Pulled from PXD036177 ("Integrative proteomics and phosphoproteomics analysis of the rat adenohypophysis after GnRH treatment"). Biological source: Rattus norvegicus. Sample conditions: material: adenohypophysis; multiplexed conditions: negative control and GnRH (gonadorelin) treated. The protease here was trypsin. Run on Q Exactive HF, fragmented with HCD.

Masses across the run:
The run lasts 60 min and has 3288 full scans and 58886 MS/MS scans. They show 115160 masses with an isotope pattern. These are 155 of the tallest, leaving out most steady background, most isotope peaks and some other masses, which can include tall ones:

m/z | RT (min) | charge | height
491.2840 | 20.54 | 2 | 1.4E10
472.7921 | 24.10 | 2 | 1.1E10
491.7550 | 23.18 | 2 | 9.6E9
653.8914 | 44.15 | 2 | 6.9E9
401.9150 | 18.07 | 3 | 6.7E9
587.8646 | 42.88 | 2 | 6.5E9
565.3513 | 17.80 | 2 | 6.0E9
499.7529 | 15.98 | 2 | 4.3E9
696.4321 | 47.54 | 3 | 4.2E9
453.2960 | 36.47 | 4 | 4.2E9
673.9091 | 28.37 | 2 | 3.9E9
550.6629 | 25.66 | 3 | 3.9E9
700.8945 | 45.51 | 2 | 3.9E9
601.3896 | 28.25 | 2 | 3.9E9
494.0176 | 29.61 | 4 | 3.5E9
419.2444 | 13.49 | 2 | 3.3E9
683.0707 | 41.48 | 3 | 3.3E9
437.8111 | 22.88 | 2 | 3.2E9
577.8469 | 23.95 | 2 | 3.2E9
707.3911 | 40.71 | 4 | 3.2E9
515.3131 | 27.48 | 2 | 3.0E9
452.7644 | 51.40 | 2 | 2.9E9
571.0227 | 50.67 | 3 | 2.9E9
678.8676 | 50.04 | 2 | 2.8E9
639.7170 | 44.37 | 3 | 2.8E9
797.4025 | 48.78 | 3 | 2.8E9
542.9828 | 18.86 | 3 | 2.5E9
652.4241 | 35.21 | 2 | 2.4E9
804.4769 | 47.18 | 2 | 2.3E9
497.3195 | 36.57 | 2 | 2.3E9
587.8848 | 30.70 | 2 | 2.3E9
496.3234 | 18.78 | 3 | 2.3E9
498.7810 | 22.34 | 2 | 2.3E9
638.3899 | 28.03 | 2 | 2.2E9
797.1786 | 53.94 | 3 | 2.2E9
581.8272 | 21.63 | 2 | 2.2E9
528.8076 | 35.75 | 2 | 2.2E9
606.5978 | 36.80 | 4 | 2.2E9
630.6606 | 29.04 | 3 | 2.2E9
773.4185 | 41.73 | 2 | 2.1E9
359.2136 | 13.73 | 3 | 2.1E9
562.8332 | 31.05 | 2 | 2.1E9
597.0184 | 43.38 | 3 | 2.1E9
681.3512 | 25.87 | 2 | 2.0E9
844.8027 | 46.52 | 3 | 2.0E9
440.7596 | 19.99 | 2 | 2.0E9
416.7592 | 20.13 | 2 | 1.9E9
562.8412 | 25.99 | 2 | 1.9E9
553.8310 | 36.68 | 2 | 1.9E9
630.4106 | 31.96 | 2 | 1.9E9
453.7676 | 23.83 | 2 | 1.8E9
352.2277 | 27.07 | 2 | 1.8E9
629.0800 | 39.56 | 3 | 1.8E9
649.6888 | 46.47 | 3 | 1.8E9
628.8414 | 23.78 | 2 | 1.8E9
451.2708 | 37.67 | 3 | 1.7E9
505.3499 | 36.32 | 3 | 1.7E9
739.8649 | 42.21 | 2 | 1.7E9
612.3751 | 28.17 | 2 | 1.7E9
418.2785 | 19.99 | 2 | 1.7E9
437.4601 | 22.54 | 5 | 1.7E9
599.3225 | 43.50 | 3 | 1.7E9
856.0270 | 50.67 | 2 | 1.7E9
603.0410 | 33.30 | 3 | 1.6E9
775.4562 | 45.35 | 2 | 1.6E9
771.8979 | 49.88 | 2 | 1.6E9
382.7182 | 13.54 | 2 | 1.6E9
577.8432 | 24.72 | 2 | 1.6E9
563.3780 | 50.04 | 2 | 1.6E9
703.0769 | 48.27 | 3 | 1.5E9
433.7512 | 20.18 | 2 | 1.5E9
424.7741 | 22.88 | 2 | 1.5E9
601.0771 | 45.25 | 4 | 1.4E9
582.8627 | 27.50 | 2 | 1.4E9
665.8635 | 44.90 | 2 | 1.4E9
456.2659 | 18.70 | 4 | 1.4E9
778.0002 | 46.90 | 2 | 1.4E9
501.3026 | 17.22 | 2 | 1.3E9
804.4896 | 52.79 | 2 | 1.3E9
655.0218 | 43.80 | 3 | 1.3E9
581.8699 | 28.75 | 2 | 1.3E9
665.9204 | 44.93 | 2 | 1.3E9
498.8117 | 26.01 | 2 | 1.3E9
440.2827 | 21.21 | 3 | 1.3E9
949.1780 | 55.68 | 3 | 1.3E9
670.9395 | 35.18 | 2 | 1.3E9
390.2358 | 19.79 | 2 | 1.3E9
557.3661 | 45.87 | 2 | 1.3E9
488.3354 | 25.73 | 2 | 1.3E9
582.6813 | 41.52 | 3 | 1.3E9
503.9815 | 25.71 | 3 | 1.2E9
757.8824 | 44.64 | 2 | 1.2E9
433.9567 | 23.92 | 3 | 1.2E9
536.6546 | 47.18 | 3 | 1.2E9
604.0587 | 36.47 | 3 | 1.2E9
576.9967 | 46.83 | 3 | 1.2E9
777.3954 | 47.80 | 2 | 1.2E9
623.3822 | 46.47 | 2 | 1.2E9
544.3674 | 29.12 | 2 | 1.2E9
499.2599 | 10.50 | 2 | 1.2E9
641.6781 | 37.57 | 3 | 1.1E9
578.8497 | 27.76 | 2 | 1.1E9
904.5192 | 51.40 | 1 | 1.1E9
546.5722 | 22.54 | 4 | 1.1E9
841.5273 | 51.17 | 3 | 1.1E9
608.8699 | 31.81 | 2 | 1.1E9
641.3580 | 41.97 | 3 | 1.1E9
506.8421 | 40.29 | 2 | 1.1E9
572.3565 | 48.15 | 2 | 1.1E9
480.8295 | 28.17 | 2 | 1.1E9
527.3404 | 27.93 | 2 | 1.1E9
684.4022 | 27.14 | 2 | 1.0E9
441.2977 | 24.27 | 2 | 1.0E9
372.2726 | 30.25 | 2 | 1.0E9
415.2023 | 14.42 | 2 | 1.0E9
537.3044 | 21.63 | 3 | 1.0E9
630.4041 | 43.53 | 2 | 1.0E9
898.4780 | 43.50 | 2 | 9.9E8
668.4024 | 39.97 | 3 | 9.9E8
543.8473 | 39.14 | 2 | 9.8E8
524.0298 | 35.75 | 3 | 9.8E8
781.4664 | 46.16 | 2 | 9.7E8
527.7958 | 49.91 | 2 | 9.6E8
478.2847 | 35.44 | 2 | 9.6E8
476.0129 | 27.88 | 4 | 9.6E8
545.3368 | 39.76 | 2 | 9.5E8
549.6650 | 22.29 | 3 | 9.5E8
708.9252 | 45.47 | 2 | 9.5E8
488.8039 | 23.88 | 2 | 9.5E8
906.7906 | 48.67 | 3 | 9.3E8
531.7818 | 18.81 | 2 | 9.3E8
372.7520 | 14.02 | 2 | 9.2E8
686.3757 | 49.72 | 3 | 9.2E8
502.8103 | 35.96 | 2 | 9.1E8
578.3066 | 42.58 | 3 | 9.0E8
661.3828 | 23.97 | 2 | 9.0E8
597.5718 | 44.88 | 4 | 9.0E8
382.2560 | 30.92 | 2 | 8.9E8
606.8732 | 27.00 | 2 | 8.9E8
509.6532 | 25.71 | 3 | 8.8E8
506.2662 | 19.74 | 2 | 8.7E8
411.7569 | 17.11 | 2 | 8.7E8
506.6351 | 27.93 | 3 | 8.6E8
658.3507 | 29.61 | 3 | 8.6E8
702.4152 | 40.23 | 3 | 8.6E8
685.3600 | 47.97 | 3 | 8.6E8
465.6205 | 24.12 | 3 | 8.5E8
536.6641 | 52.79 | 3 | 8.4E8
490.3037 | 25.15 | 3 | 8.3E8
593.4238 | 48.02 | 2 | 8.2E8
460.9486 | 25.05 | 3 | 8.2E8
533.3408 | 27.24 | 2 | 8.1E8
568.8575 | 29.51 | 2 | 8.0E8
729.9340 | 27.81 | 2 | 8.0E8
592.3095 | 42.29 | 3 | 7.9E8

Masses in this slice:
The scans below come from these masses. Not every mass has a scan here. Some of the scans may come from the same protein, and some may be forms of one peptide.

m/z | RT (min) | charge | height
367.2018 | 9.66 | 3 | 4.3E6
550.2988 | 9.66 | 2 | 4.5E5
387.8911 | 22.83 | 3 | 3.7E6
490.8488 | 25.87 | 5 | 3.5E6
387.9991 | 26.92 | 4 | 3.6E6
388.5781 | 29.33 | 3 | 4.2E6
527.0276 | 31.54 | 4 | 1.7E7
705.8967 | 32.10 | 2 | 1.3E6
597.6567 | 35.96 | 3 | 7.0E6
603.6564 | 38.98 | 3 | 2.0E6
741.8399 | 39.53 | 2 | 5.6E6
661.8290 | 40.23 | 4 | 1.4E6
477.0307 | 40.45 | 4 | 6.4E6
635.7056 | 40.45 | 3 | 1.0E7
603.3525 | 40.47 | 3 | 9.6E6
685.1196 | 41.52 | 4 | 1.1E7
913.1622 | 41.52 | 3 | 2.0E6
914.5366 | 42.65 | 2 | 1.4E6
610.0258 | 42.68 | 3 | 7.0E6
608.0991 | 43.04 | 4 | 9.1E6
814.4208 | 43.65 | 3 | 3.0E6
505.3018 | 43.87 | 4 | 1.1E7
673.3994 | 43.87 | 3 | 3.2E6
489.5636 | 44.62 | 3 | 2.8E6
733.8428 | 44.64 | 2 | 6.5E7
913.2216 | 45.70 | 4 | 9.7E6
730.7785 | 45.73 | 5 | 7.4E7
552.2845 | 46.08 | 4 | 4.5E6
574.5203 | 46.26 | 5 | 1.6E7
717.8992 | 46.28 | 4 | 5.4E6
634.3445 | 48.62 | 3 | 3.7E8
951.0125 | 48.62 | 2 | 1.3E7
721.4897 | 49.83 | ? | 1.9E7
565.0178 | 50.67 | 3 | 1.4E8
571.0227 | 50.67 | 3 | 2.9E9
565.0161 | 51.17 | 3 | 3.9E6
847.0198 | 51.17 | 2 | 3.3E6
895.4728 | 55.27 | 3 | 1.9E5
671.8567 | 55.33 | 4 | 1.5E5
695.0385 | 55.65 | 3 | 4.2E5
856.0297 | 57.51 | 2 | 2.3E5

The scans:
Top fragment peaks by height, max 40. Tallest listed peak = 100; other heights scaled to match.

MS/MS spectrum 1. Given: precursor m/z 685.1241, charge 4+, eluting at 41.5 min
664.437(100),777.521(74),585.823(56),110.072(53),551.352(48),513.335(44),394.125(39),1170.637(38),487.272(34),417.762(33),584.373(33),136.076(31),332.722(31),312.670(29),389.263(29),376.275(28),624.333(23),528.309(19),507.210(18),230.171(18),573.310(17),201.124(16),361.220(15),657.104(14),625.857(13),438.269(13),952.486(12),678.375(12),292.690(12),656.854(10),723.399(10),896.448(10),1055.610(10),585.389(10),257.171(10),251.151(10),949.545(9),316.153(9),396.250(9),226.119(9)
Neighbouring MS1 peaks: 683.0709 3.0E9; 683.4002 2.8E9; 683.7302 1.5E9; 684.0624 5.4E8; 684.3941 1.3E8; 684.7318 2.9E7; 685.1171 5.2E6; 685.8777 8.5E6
Best candidate: (tmt)-AADHVEDLPGALS(-h2o)TLSDLHAHK(tmt)
How sure: 15%
Next best: (tmt)-AADHVED(-h2o)LPGALSTLSDLHAHK(tmt), 10%; (tmt)-AADHVE(-h2o)DLPGALSTLSDLHAHK(tmt), 5%
Same sequence; the site is what is uncertain.
Labelled peaks under the best match:
376.275 → y1
513.335 → y2
257.171 → y2++
584.373 → y3
292.690 → y3++
361.220 → y4++
417.762 → y5++
949.545 → y6
625.857 → y9++
487.272 → b3
624.333 → b4
312.670 → b4++
723.399 → b5
952.486 → b17++
226.119 → PGA internal
316.153 → LSD internal
110.072 → immonium H
230.171 → cleaved tag

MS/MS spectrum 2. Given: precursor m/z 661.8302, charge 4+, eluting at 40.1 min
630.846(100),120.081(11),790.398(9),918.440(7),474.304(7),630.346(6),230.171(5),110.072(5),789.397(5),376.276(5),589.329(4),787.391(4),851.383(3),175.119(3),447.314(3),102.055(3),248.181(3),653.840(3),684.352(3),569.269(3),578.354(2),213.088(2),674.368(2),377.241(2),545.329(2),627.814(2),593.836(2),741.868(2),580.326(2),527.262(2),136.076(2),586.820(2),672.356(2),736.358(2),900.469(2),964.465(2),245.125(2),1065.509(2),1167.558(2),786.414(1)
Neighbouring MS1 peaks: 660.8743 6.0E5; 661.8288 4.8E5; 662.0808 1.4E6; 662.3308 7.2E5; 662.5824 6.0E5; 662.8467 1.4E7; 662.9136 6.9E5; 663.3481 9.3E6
Best candidate: (tmt)-FPAEDEFPDLSSHNNHMAK(tmt)
How sure: 99%
Next best: nothing close
Labelled peaks:
376.276 → y1
447.314 → y2
578.354 → y3
627.814 → y9++
684.352 → y10++
741.868 → y11++
790.398 → y12++
527.262 → y12+++
377.241 → b1
545.329 → b3
674.368 → b4
789.397 → b5
918.440 → b6
1065.509 → b7
102.055 → immonium E
110.072 → immonium H
120.081 → immonium F
230.171 → cleaved tag

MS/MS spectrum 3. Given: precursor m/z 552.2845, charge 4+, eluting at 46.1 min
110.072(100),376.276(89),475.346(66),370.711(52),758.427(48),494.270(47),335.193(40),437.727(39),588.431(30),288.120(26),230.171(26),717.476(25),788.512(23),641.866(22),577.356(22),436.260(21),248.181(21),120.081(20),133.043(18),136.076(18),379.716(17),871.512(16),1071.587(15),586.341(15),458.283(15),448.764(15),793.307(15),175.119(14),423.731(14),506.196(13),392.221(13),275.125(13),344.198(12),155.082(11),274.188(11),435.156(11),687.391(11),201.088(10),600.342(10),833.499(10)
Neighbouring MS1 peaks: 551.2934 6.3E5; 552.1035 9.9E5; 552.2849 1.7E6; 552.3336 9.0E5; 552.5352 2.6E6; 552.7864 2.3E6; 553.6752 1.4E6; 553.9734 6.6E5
Best candidate: (tmt)-FLSHC(cam)LLVTLAC(cam)HHPGD
How sure: 65%
Next best: nothing close
Labelled peaks:
288.120 → y3
793.307 → y7
577.356 → b3
437.727 → b5++
494.270 → b6++
600.342 → b8++
641.866 → b9-H2O++
435.156 → C(cam)HH internal
506.196 → AC(cam)HH internal
110.072 → immonium H
120.081 → immonium F
133.043 → immonium C(cam)
230.171 → cleaved tag

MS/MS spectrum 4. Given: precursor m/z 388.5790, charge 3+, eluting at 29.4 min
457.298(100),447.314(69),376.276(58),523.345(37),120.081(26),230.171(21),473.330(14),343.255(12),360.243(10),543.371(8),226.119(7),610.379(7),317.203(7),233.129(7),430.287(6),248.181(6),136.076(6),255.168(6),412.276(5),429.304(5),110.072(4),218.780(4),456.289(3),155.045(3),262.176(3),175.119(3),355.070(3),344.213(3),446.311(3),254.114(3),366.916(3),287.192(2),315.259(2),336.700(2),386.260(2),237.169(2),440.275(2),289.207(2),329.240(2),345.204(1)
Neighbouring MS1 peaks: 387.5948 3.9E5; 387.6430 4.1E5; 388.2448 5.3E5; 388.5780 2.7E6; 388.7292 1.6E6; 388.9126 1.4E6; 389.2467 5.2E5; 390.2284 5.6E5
Best candidate: (tmt)-AVGPSFK(tmt)
How sure: 70%
Next best: nothing close
Labelled peaks:
376.276 → y1
523.345 → y2
262.176 → y2++
610.379 → y3
457.298 → b3
429.304 → a3
120.081 → immonium F
230.171 → cleaved tag

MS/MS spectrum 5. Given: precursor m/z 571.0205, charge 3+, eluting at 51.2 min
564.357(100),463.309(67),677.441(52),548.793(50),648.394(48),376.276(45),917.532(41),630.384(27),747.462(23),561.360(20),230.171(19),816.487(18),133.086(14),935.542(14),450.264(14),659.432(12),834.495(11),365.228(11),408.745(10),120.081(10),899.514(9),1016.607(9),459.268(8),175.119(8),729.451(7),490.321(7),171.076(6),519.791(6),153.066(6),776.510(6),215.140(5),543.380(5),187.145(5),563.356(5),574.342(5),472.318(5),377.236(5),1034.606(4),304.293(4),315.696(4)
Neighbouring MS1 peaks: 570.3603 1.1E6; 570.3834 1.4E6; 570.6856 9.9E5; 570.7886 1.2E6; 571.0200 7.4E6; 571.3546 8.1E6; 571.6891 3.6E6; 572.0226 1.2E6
Best candidate: (tmt)-FLASVSTVLTSK(tmt)
How sure: 99%
Next best: nothing close
Labelled peaks:
376.276 → y1
463.309 → y2
564.357 → y3
677.441 → y4
776.510 → y5
377.236 → b1
490.321 → b2
561.360 → b3
648.394 → b4
747.462 → b5
834.495 → b6
935.542 → b7
1034.606 → b8
659.432 → y4-H2O
472.318 → b2-H2O
630.384 → b4-H2O
729.451 → b5-H2O
816.487 → b6-H2O
917.532 → b7-H2O
1016.607 → b8-H2O
187.145 → LT-CO internal
215.140 → LT internal
120.081 → immonium F
230.171 → cleaved tag

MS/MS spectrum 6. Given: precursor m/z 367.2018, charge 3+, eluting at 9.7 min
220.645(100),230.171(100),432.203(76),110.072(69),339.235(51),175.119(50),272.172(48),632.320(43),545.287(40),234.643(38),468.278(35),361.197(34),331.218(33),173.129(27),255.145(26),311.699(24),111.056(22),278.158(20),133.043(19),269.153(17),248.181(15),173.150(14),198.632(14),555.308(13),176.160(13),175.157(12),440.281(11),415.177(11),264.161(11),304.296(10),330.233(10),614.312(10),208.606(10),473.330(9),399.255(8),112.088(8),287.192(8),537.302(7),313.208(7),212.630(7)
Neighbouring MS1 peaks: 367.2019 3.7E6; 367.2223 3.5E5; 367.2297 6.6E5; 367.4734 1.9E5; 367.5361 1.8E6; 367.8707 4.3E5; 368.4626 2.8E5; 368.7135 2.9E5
Best candidate: (tmt)-THSLC(cam)PR
How sure: 99%
Next best: nothing close
Labelled peaks:
175.119 → y1
272.172 → y2
432.203 → y3
545.287 → y4
632.320 → y5
331.218 → b1
468.278 → b2
234.643 → b2++
555.308 → b3
278.158 → b3++
255.145 → y2-NH3
415.177 → y3-NH3
614.312 → y5-H2O
537.302 → b3-H2O
269.153 → b3-H2O++
440.281 → a2
361.197 → p-H2O+++
110.072 → immonium H
112.088 → immonium R-NH3
133.043 → immonium C(cam)
230.171 → cleaved tag

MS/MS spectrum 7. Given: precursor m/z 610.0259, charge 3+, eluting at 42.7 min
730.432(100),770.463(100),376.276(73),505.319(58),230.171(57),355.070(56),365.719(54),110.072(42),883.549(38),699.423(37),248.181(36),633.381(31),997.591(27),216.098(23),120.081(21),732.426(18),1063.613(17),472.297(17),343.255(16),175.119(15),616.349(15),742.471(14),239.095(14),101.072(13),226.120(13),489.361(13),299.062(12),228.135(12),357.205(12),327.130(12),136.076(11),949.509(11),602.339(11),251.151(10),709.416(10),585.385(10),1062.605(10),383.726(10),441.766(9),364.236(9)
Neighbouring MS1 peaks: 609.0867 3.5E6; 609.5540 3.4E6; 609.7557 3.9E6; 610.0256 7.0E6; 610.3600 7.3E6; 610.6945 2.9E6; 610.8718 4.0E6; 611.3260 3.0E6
Best candidate: (tmt)-LELGGALNTPQEK(tmt)
How sure: 99%
Next best: nothing close
Labelled peaks:
376.276 → y1
505.319 → y2
633.381 → y3
730.432 → y4
365.719 → y4++
343.255 → b1
472.297 → b2
585.385 → b3
699.423 → b5
770.463 → b6
883.549 → b7
997.591 → b8
616.349 → y3-NH3
357.205 → y4-NH3++
742.471 → a6
216.098 → NT internal
226.120 → PQ internal
228.135 → LN internal
101.072 → immonium Q
230.171 → cleaved tag

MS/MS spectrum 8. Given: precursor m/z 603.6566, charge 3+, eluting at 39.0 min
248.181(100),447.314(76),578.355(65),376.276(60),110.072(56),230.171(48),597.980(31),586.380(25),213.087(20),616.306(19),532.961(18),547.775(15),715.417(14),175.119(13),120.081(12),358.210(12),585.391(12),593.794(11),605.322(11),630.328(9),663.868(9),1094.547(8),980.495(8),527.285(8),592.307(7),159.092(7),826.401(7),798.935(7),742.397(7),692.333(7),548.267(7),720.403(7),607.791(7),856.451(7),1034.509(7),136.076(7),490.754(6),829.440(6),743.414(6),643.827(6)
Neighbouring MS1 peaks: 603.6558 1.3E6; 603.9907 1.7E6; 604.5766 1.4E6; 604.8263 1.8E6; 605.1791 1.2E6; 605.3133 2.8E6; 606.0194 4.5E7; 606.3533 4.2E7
Compared with scan 2, the neutral mass is about 835.34 Da lighter. Shared peaks include scan 2's y1, y2 and y3.
Best candidate: (tmt)-PDLSSHNNHMAK(tmt)
How sure: 75%
Next best: nothing close
Labelled peaks:
376.276 → y1
447.314 → y2
578.355 → y3
715.417 → y4
358.210 → y4++
980.495 → b7
490.754 → b7++
1094.547 → b8
547.775 → b8++
616.306 → b9++
607.791 → b9-NH3++
597.980 → p-NH3+++
110.072 → immonium H
230.171 → cleaved tag

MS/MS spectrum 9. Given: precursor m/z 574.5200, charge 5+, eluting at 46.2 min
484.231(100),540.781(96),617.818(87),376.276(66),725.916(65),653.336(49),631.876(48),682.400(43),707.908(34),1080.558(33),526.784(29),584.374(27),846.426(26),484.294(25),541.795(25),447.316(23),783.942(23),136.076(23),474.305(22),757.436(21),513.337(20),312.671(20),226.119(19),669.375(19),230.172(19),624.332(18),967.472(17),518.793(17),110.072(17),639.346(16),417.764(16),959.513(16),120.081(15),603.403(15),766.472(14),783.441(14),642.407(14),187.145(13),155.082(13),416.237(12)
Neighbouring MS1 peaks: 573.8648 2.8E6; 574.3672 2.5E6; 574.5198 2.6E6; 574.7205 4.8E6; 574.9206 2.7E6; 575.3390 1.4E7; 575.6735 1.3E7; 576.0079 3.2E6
Best candidate: (tmt)-AADHVEDLPGALSTLSDLHAHK(tmt)L
How sure: 90%
Next best: nothing close
Labelled peaks:
417.764 → y5++
474.305 → y6++
631.876 → y9++
682.400 → y10++
725.916 → y11++
624.332 → b4
312.671 → b4++
967.472 → b7
1080.558 → b8
540.781 → b8++
617.818 → b10++
653.336 → b11++
155.082 → PG internal
226.119 → PGA internal
110.072 → immonium H
230.172 → cleaved tag

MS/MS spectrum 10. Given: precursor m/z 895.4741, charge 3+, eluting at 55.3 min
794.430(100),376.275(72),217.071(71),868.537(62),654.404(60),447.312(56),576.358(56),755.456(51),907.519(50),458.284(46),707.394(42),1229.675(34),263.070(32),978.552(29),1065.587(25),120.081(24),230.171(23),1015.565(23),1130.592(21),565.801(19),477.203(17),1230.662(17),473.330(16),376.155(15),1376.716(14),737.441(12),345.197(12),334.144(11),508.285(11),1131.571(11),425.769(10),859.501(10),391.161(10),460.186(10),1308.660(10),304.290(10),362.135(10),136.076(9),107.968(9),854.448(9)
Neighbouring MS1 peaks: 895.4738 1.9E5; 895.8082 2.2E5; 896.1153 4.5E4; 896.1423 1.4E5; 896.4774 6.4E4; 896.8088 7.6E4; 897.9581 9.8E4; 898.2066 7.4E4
Best candidate: (tmt)-DIPVTIM(ox)DVFDQSALSMEAK(tmt)
How sure: 99%
Next best: nothing close
Labelled peaks:
376.275 → y1
447.312 → y2
576.358 → y3
707.394 → y4
794.430 → y5
907.519 → y6
978.552 → y7
1065.587 → y8
1308.660 → y10
345.197 → b1
458.284 → b2
654.404 → b4
755.456 → b5
868.537 → b6
1015.565 → b7
1130.592 → b8
1229.675 → b9
1376.716 → b10
737.441 → b5-H2O
263.070 → M(ox)D internal
376.155 → IM(ox)D internal
391.161 → FDQ internal
477.203 → TIM(ox)D internal
120.081 → immonium F
230.171 → cleaved tag

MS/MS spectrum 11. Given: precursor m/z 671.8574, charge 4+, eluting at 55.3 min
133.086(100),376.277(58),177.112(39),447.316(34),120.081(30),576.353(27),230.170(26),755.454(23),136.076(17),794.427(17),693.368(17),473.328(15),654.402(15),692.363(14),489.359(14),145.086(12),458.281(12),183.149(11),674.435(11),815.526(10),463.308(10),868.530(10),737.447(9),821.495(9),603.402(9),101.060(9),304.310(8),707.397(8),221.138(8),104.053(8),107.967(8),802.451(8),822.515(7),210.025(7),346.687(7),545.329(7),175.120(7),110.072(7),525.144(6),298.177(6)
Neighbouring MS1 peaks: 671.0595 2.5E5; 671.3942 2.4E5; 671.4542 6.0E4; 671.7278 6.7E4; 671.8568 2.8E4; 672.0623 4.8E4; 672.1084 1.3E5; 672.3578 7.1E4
The same neutral mass as scan 10, at another charge and at about the same time. The peaks in common include that scan's b4, b5, b6, y1, y2, y3, y4 and y5.
Best candidate: (tmt)-DIPVTIM(ox)DVFDQSALSMEAK(tmt)
How sure: 90%
Next best: nothing close
Labelled peaks:
376.277 → y1
447.316 → y2
576.353 → y3
707.397 → y4
794.427 → y5
458.281 → b2
654.402 → b4
755.454 → b5
868.530 → b6
737.447 → b5-H2O
298.177 → PVT internal
104.053 → immonium M
120.081 → immonium F
230.170 → cleaved tag

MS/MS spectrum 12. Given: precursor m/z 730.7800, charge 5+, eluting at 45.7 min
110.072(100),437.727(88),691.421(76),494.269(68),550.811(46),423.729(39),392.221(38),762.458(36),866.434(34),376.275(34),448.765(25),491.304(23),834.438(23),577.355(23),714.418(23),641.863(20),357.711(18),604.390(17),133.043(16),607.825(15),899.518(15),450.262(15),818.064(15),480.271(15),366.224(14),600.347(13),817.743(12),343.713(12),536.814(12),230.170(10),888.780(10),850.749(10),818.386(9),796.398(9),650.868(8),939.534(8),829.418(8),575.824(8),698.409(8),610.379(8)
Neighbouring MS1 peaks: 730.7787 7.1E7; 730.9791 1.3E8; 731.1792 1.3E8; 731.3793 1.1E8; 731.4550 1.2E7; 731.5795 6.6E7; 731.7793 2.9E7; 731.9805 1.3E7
Best candidate: (tmt)-FLSHC(cam)LLVTLAC(cam)HHPGDFTPAM(ox)HASLDK(tmt)
How sure: 99%
Next best: nothing close
Labelled peaks:
376.275 → y1
491.304 → y2
604.390 → y3
691.421 → y4
762.458 → y5
899.518 → y6
450.262 → y6++
607.825 → y9++
866.434 → y14++
850.749 → y21+++
577.355 → b3
714.418 → b4
357.711 → b4++
437.727 → b5++
494.269 → b6++
550.811 → b7++
600.347 → b8++
650.868 → b9++
575.824 → y9-CH4SO++
834.438 → y14-CH4SO++
641.863 → b9-H2O++
698.409 → b10-H2O++
110.072 → immonium H
133.043 → immonium C(cam)
230.170 → cleaved tag

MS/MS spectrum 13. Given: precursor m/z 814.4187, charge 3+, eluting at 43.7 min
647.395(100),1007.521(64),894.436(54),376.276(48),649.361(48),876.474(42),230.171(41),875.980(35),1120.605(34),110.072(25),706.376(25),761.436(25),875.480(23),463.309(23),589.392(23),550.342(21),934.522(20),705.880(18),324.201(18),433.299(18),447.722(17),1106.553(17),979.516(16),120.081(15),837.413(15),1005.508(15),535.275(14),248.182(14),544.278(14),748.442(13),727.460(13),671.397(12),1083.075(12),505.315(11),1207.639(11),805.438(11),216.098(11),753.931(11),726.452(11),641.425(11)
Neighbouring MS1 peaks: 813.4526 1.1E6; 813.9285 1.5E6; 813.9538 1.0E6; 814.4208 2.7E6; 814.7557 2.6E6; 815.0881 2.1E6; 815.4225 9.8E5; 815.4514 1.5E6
Best candidate: (tmt)-QFSNMGLLSQTEDNPSSK(tmt)
How sure: 99%
Next best: nothing close
Labelled peaks:
376.276 → y1
463.309 → y2
550.342 → y3
647.395 → y4
324.201 → y4++
761.436 → y5
1005.508 → y7
1106.553 → y8
706.376 → b4
837.413 → b5
894.436 → b6
1007.521 → b7
1120.605 → b8
1207.639 → b9
216.098 → SQ internal
120.081 → immonium F
230.171 → cleaved tag

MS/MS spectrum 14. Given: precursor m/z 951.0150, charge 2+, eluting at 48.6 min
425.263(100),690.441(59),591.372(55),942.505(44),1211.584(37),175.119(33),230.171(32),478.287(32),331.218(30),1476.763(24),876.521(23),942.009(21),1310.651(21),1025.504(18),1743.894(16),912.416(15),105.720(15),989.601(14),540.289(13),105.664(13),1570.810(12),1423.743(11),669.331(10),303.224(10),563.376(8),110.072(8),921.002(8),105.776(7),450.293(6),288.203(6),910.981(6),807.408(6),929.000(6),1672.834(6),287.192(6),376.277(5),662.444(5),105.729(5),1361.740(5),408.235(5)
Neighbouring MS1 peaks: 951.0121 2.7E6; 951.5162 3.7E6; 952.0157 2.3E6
Best candidate: (tmt)-TFLVWINEEDHLR
How sure: 99%
Next best: nothing close
Labelled peaks:
175.119 → y1
288.203 → y2
425.263 → y3
540.289 → y4
669.331 → y5
912.416 → y7
1025.504 → y8
1211.584 → y9
1310.651 → y10
1423.743 → y11
1570.810 → y12
331.218 → b1
478.287 → b2
591.372 → b3
690.441 → b4
876.521 → b5
989.601 → b6
1361.740 → b9
1476.763 → b10
807.408 → b11++
408.235 → y3-NH3
303.224 → a1
450.293 → a2
563.376 → a3
662.444 → a4
942.009 → p-H2O++
942.505 → p-NH3++
110.072 → immonium H
230.171 → cleaved tag

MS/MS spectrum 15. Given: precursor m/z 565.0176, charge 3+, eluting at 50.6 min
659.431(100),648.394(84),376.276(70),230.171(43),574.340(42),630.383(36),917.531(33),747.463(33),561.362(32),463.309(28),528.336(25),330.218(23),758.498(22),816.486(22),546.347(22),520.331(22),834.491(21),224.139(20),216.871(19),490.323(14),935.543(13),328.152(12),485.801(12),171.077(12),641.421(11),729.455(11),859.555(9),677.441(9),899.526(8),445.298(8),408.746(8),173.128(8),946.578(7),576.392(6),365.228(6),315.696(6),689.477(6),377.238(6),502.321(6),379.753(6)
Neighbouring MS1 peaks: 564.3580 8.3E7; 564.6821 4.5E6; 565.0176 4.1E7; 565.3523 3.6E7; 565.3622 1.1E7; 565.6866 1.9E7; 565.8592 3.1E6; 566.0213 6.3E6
Compared with scan 5, the neutral mass is about 18.01 Da lighter. Shared peaks include scan 5's b2, b3, b4, b5, b6, b7, y1 and y2. Shifted by that mass: that scan's y3 to 546.347, y4 to 659.431, y5 to 758.498.
Best candidate: (tmt)-FLASVSTVLT(-h2o)SK(tmt)
How sure: 85%
Next best: nothing close
Labelled peaks:
376.276 → y1
463.309 → y2
546.347 → y3
659.431 → y4
330.218 → y4++
758.498 → y5
379.753 → y5++
859.555 → y6
946.578 → y7
377.238 → b1
490.323 → b2
561.362 → b3
648.394 → b4
747.463 → b5
834.491 → b6
935.543 → b7
445.298 → y2-H2O
528.336 → y3-H2O
641.421 → y4-H2O
630.383 → b4-H2O
729.455 → b5-H2O
816.486 → b6-H2O
917.531 → b7-H2O
171.077 → T(-h2o)S internal
230.171 → cleaved tag

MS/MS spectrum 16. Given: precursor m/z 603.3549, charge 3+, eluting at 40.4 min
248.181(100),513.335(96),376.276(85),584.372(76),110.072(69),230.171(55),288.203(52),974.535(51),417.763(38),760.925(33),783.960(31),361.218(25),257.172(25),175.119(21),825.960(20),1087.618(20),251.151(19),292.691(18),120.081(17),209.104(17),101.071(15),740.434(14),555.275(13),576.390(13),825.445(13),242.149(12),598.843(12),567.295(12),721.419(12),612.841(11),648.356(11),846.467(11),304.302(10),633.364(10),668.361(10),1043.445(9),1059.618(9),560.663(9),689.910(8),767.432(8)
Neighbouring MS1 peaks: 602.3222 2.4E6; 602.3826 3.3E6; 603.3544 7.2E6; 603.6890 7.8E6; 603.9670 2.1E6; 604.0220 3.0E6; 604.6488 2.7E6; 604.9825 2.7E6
Best candidate: (tmt)-GALSTLSDLHAHK(tmt)
How sure: 70%
Next best: nothing close
Labelled peaks:
376.276 → y1
513.335 → y2
257.172 → y2++
584.372 → y3
292.691 → y3++
361.218 → y4++
417.763 → y5++
974.535 → b8
1087.618 → b9
612.841 → b10++
648.356 → b11++
209.104 → HA internal
251.151 → LH internal
110.072 → immonium H
230.171 → cleaved tag

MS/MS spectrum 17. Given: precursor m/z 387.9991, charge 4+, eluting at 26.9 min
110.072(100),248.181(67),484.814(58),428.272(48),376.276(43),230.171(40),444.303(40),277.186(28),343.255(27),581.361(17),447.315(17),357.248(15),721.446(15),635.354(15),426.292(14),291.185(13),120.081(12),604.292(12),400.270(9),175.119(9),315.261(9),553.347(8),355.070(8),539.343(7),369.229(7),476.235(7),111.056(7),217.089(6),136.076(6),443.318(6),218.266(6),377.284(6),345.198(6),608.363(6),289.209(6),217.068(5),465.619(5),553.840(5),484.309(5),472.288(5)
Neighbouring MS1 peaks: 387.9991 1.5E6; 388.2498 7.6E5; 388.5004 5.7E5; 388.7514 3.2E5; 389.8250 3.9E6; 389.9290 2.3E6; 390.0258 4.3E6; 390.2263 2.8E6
Best candidate: none found

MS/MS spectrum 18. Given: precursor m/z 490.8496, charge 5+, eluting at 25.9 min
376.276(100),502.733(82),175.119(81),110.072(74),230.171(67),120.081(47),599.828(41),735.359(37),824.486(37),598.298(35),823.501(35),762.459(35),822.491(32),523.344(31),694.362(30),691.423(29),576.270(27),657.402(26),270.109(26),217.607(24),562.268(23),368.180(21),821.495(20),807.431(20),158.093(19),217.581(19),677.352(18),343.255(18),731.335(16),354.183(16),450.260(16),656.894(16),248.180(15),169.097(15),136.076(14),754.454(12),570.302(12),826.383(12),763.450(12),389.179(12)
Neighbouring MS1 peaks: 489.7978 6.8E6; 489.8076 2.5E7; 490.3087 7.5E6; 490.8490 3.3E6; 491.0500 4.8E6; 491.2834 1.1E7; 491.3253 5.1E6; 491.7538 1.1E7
Compared with scan 12, this peptide measures about 1199.65 Da lighter. Recurring here: scan 12's y1, y4, y5 and y6++.
Best candidate: (tmt)-AC(cam)HHPGDFTPAMHASLDK(tmt)
How sure: 99%
Next best: nothing close
Labelled peaks:
376.276 → y1
691.423 → y4
762.459 → y5
450.260 → y6++
599.828 → y9++
598.298 → b3
735.359 → b4
368.180 → b4++
502.733 → b7++
576.270 → b8++
570.302 → a3
169.097 → PA internal
270.109 → PGD internal
110.072 → immonium H
120.081 → immonium F
230.171 → cleaved tag

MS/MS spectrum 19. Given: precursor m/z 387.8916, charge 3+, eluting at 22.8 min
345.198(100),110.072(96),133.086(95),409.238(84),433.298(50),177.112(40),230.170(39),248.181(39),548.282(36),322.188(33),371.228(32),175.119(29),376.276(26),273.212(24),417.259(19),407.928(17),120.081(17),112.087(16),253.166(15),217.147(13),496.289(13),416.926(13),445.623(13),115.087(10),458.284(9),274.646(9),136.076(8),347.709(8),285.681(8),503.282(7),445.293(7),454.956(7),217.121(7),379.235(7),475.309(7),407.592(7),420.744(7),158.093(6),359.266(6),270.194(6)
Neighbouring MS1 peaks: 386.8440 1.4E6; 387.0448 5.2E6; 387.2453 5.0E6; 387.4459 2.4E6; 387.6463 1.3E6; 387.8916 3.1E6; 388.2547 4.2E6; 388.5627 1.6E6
Best candidate: (tmt)-DIRPEFR
How sure: 98%
Next best: nothing close
Labelled peaks:
175.119 → y1
322.188 → y2
548.282 → y4
274.646 → y4++
409.238 → y6++
345.198 → b1
458.284 → b2
420.744 → b5++
158.093 → y1-NH3
347.709 → b4-NH3++
496.289 → IRPE internal
112.087 → immonium R-NH3
120.081 → immonium F
230.170 → cleaved tag

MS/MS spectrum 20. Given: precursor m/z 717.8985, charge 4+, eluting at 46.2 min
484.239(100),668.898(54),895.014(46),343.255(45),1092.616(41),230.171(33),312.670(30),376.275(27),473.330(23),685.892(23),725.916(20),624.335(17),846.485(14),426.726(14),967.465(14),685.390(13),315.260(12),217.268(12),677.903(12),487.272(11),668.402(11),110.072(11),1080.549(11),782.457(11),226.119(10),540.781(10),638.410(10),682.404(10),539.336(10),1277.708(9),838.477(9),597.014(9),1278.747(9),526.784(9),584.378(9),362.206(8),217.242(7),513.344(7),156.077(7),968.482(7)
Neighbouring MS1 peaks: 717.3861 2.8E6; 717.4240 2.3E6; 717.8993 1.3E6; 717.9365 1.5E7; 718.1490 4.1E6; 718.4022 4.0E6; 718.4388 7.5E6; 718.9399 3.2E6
Same neutral mass as scan 9, in a different charge state and at about the same time. The peaks in common include scan 9's b4, b4++, b7, b8, b8++, y10++ and y11++.
Best candidate: (tmt)-AADHVEDLPGALSTLSDLHAHK(tmt)L
How sure: 90%
Next best: nothing close
Labelled peaks:
682.404 → y10++
725.916 → y11++
782.457 → y12++
846.485 → y14++
895.014 → y15++
597.014 → y15+++
487.272 → b3
624.335 → b4
312.670 → b4++
362.206 → b5++
426.726 → b6++
967.465 → b7
484.239 → b7++
1080.549 → b8
540.781 → b8++
226.119 → PGA internal
110.072 → immonium H
230.171 → cleaved tag

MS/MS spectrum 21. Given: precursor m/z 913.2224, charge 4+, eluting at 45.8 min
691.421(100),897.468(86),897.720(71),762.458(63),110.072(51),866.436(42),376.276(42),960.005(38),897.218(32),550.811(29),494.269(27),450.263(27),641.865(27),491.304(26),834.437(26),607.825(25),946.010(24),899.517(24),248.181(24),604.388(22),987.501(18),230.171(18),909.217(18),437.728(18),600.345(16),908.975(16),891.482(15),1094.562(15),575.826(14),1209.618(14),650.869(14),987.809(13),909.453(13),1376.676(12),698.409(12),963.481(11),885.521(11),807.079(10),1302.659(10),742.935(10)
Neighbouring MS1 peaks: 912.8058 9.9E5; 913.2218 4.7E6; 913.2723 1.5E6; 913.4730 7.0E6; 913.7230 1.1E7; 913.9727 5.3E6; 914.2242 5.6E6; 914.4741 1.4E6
Same neutral mass as scan 12, in a different charge state and at about the same time. Recurring here: scan 12's y2, y3, y4, y5, y6, y6++, y9++ and y14++.
Best candidate: (tmt)-FLSHC(cam)LLVTLAC(cam)HHPGDFTPAM(ox)HASLDK(tmt)
How sure: 99%
Next best: nothing close
Labelled peaks:
376.276 → y1
491.304 → y2
604.388 → y3
691.421 → y4
762.458 → y5
899.517 → y6
450.263 → y6++
607.825 → y9++
866.436 → y14++
437.728 → b5++
494.269 → b6++
550.811 → b7++
600.345 → b8++
650.869 → b9++
742.935 → b11++
891.482 → b13++
960.005 → b14++
1094.562 → b17++
1302.659 → b21++
963.481 → b23+++
575.826 → y9-CH4SO++
834.437 → y14-CH4SO++
641.865 → b9-H2O++
698.409 → b10-H2O++
1209.618 → b19-H2O++
897.218 → p-CH4SO++++
110.072 → immonium H
230.171 → cleaved tag
897.468 → p-CH4SO++++ isotope
897.720 → p-CH4SO++++ 2nd isotope

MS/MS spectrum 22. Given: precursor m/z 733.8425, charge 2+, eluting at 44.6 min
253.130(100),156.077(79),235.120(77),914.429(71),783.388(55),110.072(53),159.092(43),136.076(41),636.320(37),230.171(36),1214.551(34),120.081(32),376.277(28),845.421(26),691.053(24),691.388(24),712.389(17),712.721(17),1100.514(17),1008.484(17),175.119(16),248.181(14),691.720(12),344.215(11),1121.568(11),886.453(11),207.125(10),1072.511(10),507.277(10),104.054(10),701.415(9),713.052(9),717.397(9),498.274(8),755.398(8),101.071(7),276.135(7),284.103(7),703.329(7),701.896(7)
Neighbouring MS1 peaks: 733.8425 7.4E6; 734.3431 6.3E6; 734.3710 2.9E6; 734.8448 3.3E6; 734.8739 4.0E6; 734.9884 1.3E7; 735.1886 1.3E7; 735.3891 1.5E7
Best candidate: (tmt)-NYEFMWNPH
How sure: 99%
Next best: nothing close
Labelled peaks:
156.077 → y1
253.130 → y2
344.215 → b1
507.277 → b2
636.320 → b3
783.388 → b4
914.429 → b5
1100.514 → b6
1214.551 → b7
235.120 → y2-H2O
755.398 → a4
1072.511 → a6
104.054 → immonium M
110.072 → immonium H
120.081 → immonium F
136.076 → immonium Y
159.092 → immonium W
230.171 → cleaved tag

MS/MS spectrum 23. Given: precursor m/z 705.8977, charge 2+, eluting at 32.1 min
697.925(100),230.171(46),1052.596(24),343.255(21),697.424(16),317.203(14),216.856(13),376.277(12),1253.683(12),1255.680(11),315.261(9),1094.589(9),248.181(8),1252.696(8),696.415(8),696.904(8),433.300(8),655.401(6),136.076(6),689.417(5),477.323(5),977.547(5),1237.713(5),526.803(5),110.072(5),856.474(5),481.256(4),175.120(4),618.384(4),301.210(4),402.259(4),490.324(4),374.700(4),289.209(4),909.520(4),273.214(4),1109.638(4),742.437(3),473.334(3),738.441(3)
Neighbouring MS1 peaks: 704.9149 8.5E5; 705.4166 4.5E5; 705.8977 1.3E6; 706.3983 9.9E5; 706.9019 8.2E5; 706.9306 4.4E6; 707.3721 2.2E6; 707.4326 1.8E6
Best candidate: (tmt)-SPMQTFNK(tmt)
How sure: 90%
Next best: nothing close
Labelled peaks:
376.277 → y1
490.324 → y2
738.441 → y4
1094.589 → y7
317.203 → b1
289.209 → a1
230.171 → cleaved tag

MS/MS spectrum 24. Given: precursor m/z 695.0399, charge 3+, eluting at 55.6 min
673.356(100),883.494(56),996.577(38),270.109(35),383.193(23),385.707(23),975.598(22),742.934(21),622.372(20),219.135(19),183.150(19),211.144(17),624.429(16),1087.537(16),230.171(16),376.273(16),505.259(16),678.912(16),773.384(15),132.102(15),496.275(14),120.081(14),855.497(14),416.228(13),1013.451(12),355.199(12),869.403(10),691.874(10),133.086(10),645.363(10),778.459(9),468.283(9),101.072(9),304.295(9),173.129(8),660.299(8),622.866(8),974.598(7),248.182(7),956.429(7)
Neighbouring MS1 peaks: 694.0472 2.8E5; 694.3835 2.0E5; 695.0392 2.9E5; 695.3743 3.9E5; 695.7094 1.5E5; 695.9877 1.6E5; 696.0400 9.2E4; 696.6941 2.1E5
Best candidate: (tmt)-MGSPAPLLPGDLLGGGSDSI
How sure: 90%
Next best: nothing close
Labelled peaks:
132.102 → y1
219.135 → y2
1087.537 → y12
673.356 → b5
883.494 → b7
996.577 → b8
645.363 → a5
855.497 → a7
270.109 → PGD internal
383.193 → LPGD internal
496.275 → PGDLL internal
230.171 → cleaved tag

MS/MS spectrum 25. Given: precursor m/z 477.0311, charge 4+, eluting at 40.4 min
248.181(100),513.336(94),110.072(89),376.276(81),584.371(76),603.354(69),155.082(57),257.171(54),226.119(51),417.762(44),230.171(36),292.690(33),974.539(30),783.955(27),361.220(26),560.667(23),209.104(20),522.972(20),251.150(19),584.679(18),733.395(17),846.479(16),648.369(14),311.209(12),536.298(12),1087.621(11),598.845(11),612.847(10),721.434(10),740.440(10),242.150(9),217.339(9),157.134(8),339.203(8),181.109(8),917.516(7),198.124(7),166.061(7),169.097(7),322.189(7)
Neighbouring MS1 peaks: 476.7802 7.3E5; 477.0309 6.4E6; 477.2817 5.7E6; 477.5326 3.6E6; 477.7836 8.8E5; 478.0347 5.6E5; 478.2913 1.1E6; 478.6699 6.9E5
Best candidate: (tmt)-PGALSTLSDLHAHK(tmt)
How sure: 85%
Next best: nothing close
Labelled peaks:
376.276 → y1
513.336 → y2
257.171 → y2++
584.371 → y3
292.690 → y3++
721.434 → y4
361.220 → y4++
417.762 → y5++
181.109 → HA-CO internal
209.104 → HA internal
242.150 → GAL internal
251.150 → LH internal
322.189 → LHA internal
110.072 → immonium H
230.171 → cleaved tag

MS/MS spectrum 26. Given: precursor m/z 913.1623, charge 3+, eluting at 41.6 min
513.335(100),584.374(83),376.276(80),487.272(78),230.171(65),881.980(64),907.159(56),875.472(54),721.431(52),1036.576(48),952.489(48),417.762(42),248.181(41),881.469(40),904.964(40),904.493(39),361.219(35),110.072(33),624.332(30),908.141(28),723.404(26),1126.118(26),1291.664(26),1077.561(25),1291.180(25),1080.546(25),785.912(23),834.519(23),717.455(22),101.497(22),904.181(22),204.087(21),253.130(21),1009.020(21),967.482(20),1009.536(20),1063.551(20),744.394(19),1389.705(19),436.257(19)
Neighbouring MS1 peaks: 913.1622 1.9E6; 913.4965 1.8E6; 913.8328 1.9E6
Relative to scan 9, the neutral mass is about 131.10 Da lighter. The peaks in common include scan 9's b4, b7 and b8.
Best candidate: (tmt)-AADHVEDLPGALS(-h2o)TLSDLHAHK(tmt)
How sure: 65%
Next best: (tmt)-AADHVEDLPGALST(-h2o)LSDLHAHK(tmt), 15%
Same sequence; the site is what is uncertain.
Labelled peaks under the best match:
376.276 → y1
513.335 → y2
584.374 → y3
721.431 → y4
361.219 → y4++
834.519 → y5
417.762 → y5++
1036.576 → y7
1126.118 → y19++
487.272 → b3
624.332 → b4
723.404 → b5
967.482 → b7
1080.546 → b8
744.394 → b13++
952.489 → b17++
1009.020 → b18++
1077.561 → b19++
785.912 → b14-H2O++
907.159 → p-H2O+++
110.072 → immonium H
230.171 → cleaved tag

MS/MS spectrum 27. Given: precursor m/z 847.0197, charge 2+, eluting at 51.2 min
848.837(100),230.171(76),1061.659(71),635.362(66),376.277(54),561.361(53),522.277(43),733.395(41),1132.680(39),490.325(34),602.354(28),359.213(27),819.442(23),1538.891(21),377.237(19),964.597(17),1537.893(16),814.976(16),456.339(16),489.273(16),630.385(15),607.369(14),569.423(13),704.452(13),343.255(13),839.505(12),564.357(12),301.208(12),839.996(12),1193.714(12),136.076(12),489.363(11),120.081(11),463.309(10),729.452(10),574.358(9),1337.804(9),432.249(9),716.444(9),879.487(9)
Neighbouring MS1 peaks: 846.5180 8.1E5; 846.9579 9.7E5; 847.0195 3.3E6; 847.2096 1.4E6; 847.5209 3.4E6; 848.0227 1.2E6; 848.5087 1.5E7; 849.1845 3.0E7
The same neutral mass as scan 15, in a different charge state. A modification may sit on another residue here, which would move the fragments between the two sites. Shared peaks include scan 15's b1, b2, b3, y1 and y2.
Best candidate: (tmt)-FLAS(-h2o)VSTVLTSK(tmt)
How sure: 90%
Next best: nothing close
Labelled peaks:
376.277 → y1
463.309 → y2
564.357 → y3
964.597 → y7
1132.680 → y9
377.237 → b1
490.325 → b2
561.361 → b3
630.385 → b4
729.452 → b5
120.081 → immonium F
230.171 → cleaved tag

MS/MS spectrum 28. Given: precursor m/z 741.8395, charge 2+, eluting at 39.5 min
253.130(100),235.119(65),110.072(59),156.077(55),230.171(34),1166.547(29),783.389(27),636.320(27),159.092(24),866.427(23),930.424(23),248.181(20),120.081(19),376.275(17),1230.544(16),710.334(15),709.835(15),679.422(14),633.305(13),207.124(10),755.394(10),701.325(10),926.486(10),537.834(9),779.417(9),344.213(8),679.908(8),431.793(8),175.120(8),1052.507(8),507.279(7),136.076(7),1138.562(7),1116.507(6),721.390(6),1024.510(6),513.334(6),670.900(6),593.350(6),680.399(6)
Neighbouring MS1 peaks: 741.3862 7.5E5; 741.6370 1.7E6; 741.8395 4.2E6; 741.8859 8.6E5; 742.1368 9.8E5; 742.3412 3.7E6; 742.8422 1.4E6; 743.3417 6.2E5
Compared with scan 22, the neutral mass is about 15.99 Da heavier. Recurring here: that scan's b1, b2, b3, b4, y1 and y2. Shifted by that mass: scan 22's b5 to 930.424, b6 to 1116.507, b7 to 1230.544.
Best candidate: (tmt)-NYEFM(ox)WNPH
How sure: 99%
Next best: nothing close
Labelled peaks:
156.077 → y1
253.130 → y2
344.213 → b1
507.279 → b2
636.320 → b3
783.389 → b4
930.424 → b5
1116.507 → b6
1230.544 → b7
235.119 → y2-H2O
866.427 → b5-CH4SO
1052.507 → b6-CH4SO
1166.547 → b7-CH4SO
755.394 → a4
709.835 → p-CH4SO++
110.072 → immonium H
120.081 → immonium F
136.076 → immonium Y
159.092 → immonium W
230.171 → cleaved tag
710.334 → p-CH4SO++ isotope

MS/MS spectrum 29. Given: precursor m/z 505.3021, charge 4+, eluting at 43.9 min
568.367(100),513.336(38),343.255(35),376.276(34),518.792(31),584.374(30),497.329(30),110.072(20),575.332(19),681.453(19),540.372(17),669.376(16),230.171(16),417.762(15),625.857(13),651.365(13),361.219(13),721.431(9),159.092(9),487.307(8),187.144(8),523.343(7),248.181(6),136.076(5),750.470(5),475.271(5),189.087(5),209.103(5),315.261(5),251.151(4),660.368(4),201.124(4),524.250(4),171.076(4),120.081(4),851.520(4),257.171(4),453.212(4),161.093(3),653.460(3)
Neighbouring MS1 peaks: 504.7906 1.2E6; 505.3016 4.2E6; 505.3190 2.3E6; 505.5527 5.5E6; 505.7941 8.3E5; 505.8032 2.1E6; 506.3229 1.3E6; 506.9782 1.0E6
Compared with scan 25, this peptide measures about 113.08 Da heavier. The peaks in common include that scan's y1, y2, y2++, y3, y4, y4++ and y5++.
Best candidate: (tmt)-LPGALSTLSDLHAHK(tmt)
How sure: 99%
Next best: nothing close
Labelled peaks:
376.276 → y1
513.336 → y2
257.171 → y2++
584.374 → y3
721.431 → y4
361.219 → y4++
417.762 → y5++
475.271 → y6++
518.792 → y7++
575.332 → y8++
625.857 → y9++
669.376 → y10++
343.255 → b1
497.329 → b3
568.367 → b4
681.453 → b5
660.368 → y10-H2O++
750.470 → b6-H2O
851.520 → b7-H2O
315.261 → a1
540.372 → a4
653.460 → a5
161.093 → ST-CO internal
171.076 → ST-H2O internal
189.087 → ST internal
201.124 → LS internal
209.103 → HA internal
251.151 → LH internal
453.212 → SDLH internal
110.072 → immonium H
230.171 → cleaved tag

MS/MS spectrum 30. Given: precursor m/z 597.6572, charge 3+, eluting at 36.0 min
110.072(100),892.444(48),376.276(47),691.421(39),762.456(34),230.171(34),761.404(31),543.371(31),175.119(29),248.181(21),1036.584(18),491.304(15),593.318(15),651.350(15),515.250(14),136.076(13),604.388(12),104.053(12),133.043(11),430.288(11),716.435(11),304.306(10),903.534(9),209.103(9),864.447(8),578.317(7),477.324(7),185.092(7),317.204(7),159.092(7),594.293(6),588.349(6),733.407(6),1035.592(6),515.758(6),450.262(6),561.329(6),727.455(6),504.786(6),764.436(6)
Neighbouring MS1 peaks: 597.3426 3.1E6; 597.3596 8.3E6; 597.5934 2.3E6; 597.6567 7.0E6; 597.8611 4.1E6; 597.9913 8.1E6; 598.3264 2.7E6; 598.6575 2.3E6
Against scan 18, the neutral mass is about 659.26 Da lighter. The peaks in common include scan 18's y1, y4, y5 and y6++.
Best candidate: (tmt)-DFTPAMHASLDK(tmt)
How sure: 99%
Next best: nothing close
Labelled peaks:
376.276 → y1
491.304 → y2
604.388 → y3
691.421 → y4
762.456 → y5
450.262 → y6++
593.318 → b3
761.404 → b5
892.444 → b6
594.293 → b9++
317.204 → a1
733.407 → a5
864.447 → a6
209.103 → HA internal
104.053 → immonium M
110.072 → immonium H
230.171 → cleaved tag

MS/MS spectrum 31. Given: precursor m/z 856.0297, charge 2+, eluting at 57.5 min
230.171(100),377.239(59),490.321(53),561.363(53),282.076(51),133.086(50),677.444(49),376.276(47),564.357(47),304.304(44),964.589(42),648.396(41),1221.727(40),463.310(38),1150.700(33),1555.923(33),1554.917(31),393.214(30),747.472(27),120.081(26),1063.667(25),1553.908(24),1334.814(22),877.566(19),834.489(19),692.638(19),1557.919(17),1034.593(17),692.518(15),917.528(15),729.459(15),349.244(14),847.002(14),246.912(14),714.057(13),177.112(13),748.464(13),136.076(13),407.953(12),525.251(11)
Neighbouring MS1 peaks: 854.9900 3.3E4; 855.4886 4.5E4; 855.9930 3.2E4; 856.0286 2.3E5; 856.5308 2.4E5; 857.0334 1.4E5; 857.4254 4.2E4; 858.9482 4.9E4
Same neutral mass as scan 5, in a different charge state, but 6 min later. The peaks in common include scan 5's b4, b5, b6, b8, y1, y2, y3 and y4.
Best candidate: (tmt)-FLASVSTVLTSK(tmt)
How sure: 99%
Next best: nothing close
Labelled peaks:
376.276 → y1
463.310 → y2
564.357 → y3
677.444 → y4
877.566 → y6
964.589 → y7
1063.667 → y8
1150.700 → y9
1221.727 → y10
1334.814 → y11
377.239 → b1
490.321 → b2
561.363 → b3
648.396 → b4
747.472 → b5
834.489 → b6
1034.593 → b8
729.459 → b5-H2O
917.528 → b7-H2O
349.244 → a1
120.081 → immonium F
230.171 → cleaved tag

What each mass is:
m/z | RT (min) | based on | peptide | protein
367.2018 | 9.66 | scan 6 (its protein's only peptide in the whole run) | (tmt)-THSLC(cam)PR | Apoc4 (rests on one peptide)
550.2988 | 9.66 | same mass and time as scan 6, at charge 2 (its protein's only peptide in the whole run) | (tmt)-THSLC(cam)PR | Apoc4 (rests on one peptide)
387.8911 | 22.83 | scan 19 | (tmt)-DIRPEFR | Nfix
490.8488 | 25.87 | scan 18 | (tmt)-AC(cam)HHPGDFTPAMHASLDK(tmt) | Hba1 (or a close relative)
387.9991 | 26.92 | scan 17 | unknown | -
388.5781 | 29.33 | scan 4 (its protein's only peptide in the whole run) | (tmt)-AVGPSFK(tmt) (uncertain) | Enpp7, if the peptide is right (rests on one peptide)
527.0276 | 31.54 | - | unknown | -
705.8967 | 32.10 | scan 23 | (tmt)-SPMQTFNK(tmt) | Rps7
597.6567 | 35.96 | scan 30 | (tmt)-DFTPAMHASLDK(tmt) | Hba1 (or a close relative)
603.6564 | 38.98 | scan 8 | (tmt)-PDLSSHNNHMAK(tmt) (uncertain) | Ckb, if the peptide is right
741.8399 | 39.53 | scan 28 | (tmt)-NYEFM(ox)WNPH | Ckb
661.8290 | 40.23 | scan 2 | (tmt)-FPAEDEFPDLSSHNNHMAK(tmt) | Ckb
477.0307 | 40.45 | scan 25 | (tmt)-PGALSTLSDLHAHK(tmt) | Hba1 (or a close relative)
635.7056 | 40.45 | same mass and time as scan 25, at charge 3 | (tmt)-PGALSTLSDLHAHK(tmt) | Hba1 (or a close relative)
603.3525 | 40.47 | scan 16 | (tmt)-GALSTLSDLHAHK(tmt) (uncertain) | Hba1 (or a close relative), if the peptide is right
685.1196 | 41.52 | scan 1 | (tmt)-AADHVEDLPGALS(-h2o)TLSDLHAHK(tmt) (only a guess) | Hba1 (or a close relative), if the peptide is right
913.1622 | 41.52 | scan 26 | (tmt)-AADHVEDLPGALS(-h2o)TLSDLHAHK(tmt) (uncertain) | Hba1 (or a close relative), if the peptide is right
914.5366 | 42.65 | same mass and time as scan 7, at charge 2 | (tmt)-LELGGALNTPQEK(tmt) | Bbs7
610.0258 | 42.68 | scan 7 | (tmt)-LELGGALNTPQEK(tmt) | Bbs7
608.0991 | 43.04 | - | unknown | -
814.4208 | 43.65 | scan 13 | (tmt)-QFSNMGLLSQTEDNPSSK(tmt) | Tnrc6b
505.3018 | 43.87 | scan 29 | (tmt)-LPGALSTLSDLHAHK(tmt) | Hba1 (or a close relative)
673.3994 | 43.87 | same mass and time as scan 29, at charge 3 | (tmt)-LPGALSTLSDLHAHK(tmt) | Hba1 (or a close relative)
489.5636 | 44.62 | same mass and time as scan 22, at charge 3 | (tmt)-NYEFMWNPH | Ckb
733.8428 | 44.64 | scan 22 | (tmt)-NYEFMWNPH | Ckb
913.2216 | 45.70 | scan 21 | (tmt)-FLSHC(cam)LLVTLAC(cam)HHPGDFTPAM(ox)HASLDK(tmt) | Hba1 (or a close relative)
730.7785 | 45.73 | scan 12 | (tmt)-FLSHC(cam)LLVTLAC(cam)HHPGDFTPAM(ox)HASLDK(tmt) | Hba1 (or a close relative)
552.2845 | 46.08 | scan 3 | (tmt)-FLSHC(cam)LLVTLAC(cam)HHPGD (uncertain) | Hba1 (or a close relative), if the peptide is right
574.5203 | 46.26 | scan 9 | (tmt)-AADHVEDLPGALSTLSDLHAHK(tmt)L | Hba1 (or a close relative)
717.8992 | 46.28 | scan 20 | (tmt)-AADHVEDLPGALSTLSDLHAHK(tmt)L | Hba1 (or a close relative)
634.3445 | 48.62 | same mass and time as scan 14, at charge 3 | (tmt)-TFLVWINEEDHLR | Ckb
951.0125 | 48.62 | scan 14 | (tmt)-TFLVWINEEDHLR | Ckb
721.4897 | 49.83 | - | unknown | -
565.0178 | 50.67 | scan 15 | (tmt)-FLASVSTVLT(-h2o)SK(tmt) | Hba1 (or a close relative)
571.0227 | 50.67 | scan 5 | (tmt)-FLASVSTVLTSK(tmt) | Hba1 (or a close relative)
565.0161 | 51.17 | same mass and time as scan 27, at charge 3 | (tmt)-FLAS(-h2o)VSTVLTSK(tmt) | Hba1 (or a close relative)
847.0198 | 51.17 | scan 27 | (tmt)-FLAS(-h2o)VSTVLTSK(tmt) | Hba1 (or a close relative)
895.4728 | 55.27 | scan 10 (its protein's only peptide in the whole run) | (tmt)-DIPVTIM(ox)DVFDQSALSMEAK(tmt) | Spg21 (rests on one peptide)
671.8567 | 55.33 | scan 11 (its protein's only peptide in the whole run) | (tmt)-DIPVTIM(ox)DVFDQSALSMEAK(tmt) | Spg21 (rests on one peptide)
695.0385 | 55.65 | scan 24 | (tmt)-MGSPAPLLPGDLLGGGSDSI | Tnrc6b
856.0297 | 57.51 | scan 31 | (tmt)-FLASVSTVLTSK(tmt) | Hba1 (or a close relative)

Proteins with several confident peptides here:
- Scans 2, 14, 22 and 28: 3 peptides of Creatine kinase B-type (Ckb, P07335). These scans cover residues 14-32, 224-236 and 268-276 of its 381 residues. Scan 8 may belong here too.
- Scans 5, 9, 12, 15, 18, 20, 21, 25, 27, 29, 30 and 31: 7 peptides of Hemoglobin subunit alpha-1/2 (Hba1, P01946). These scans cover residues 70-92 and 101-140 of its 142 residues. Scans 1, 3, 16 and 26 may belong here too.
- Scans 13 and 24: 2 peptides of Trinucleotide repeat containing adaptor 6B (Tnrc6b, A0A0G2K6R0). These scans cover residues 1098-1115 and 1856-1875 of its 1875 residues.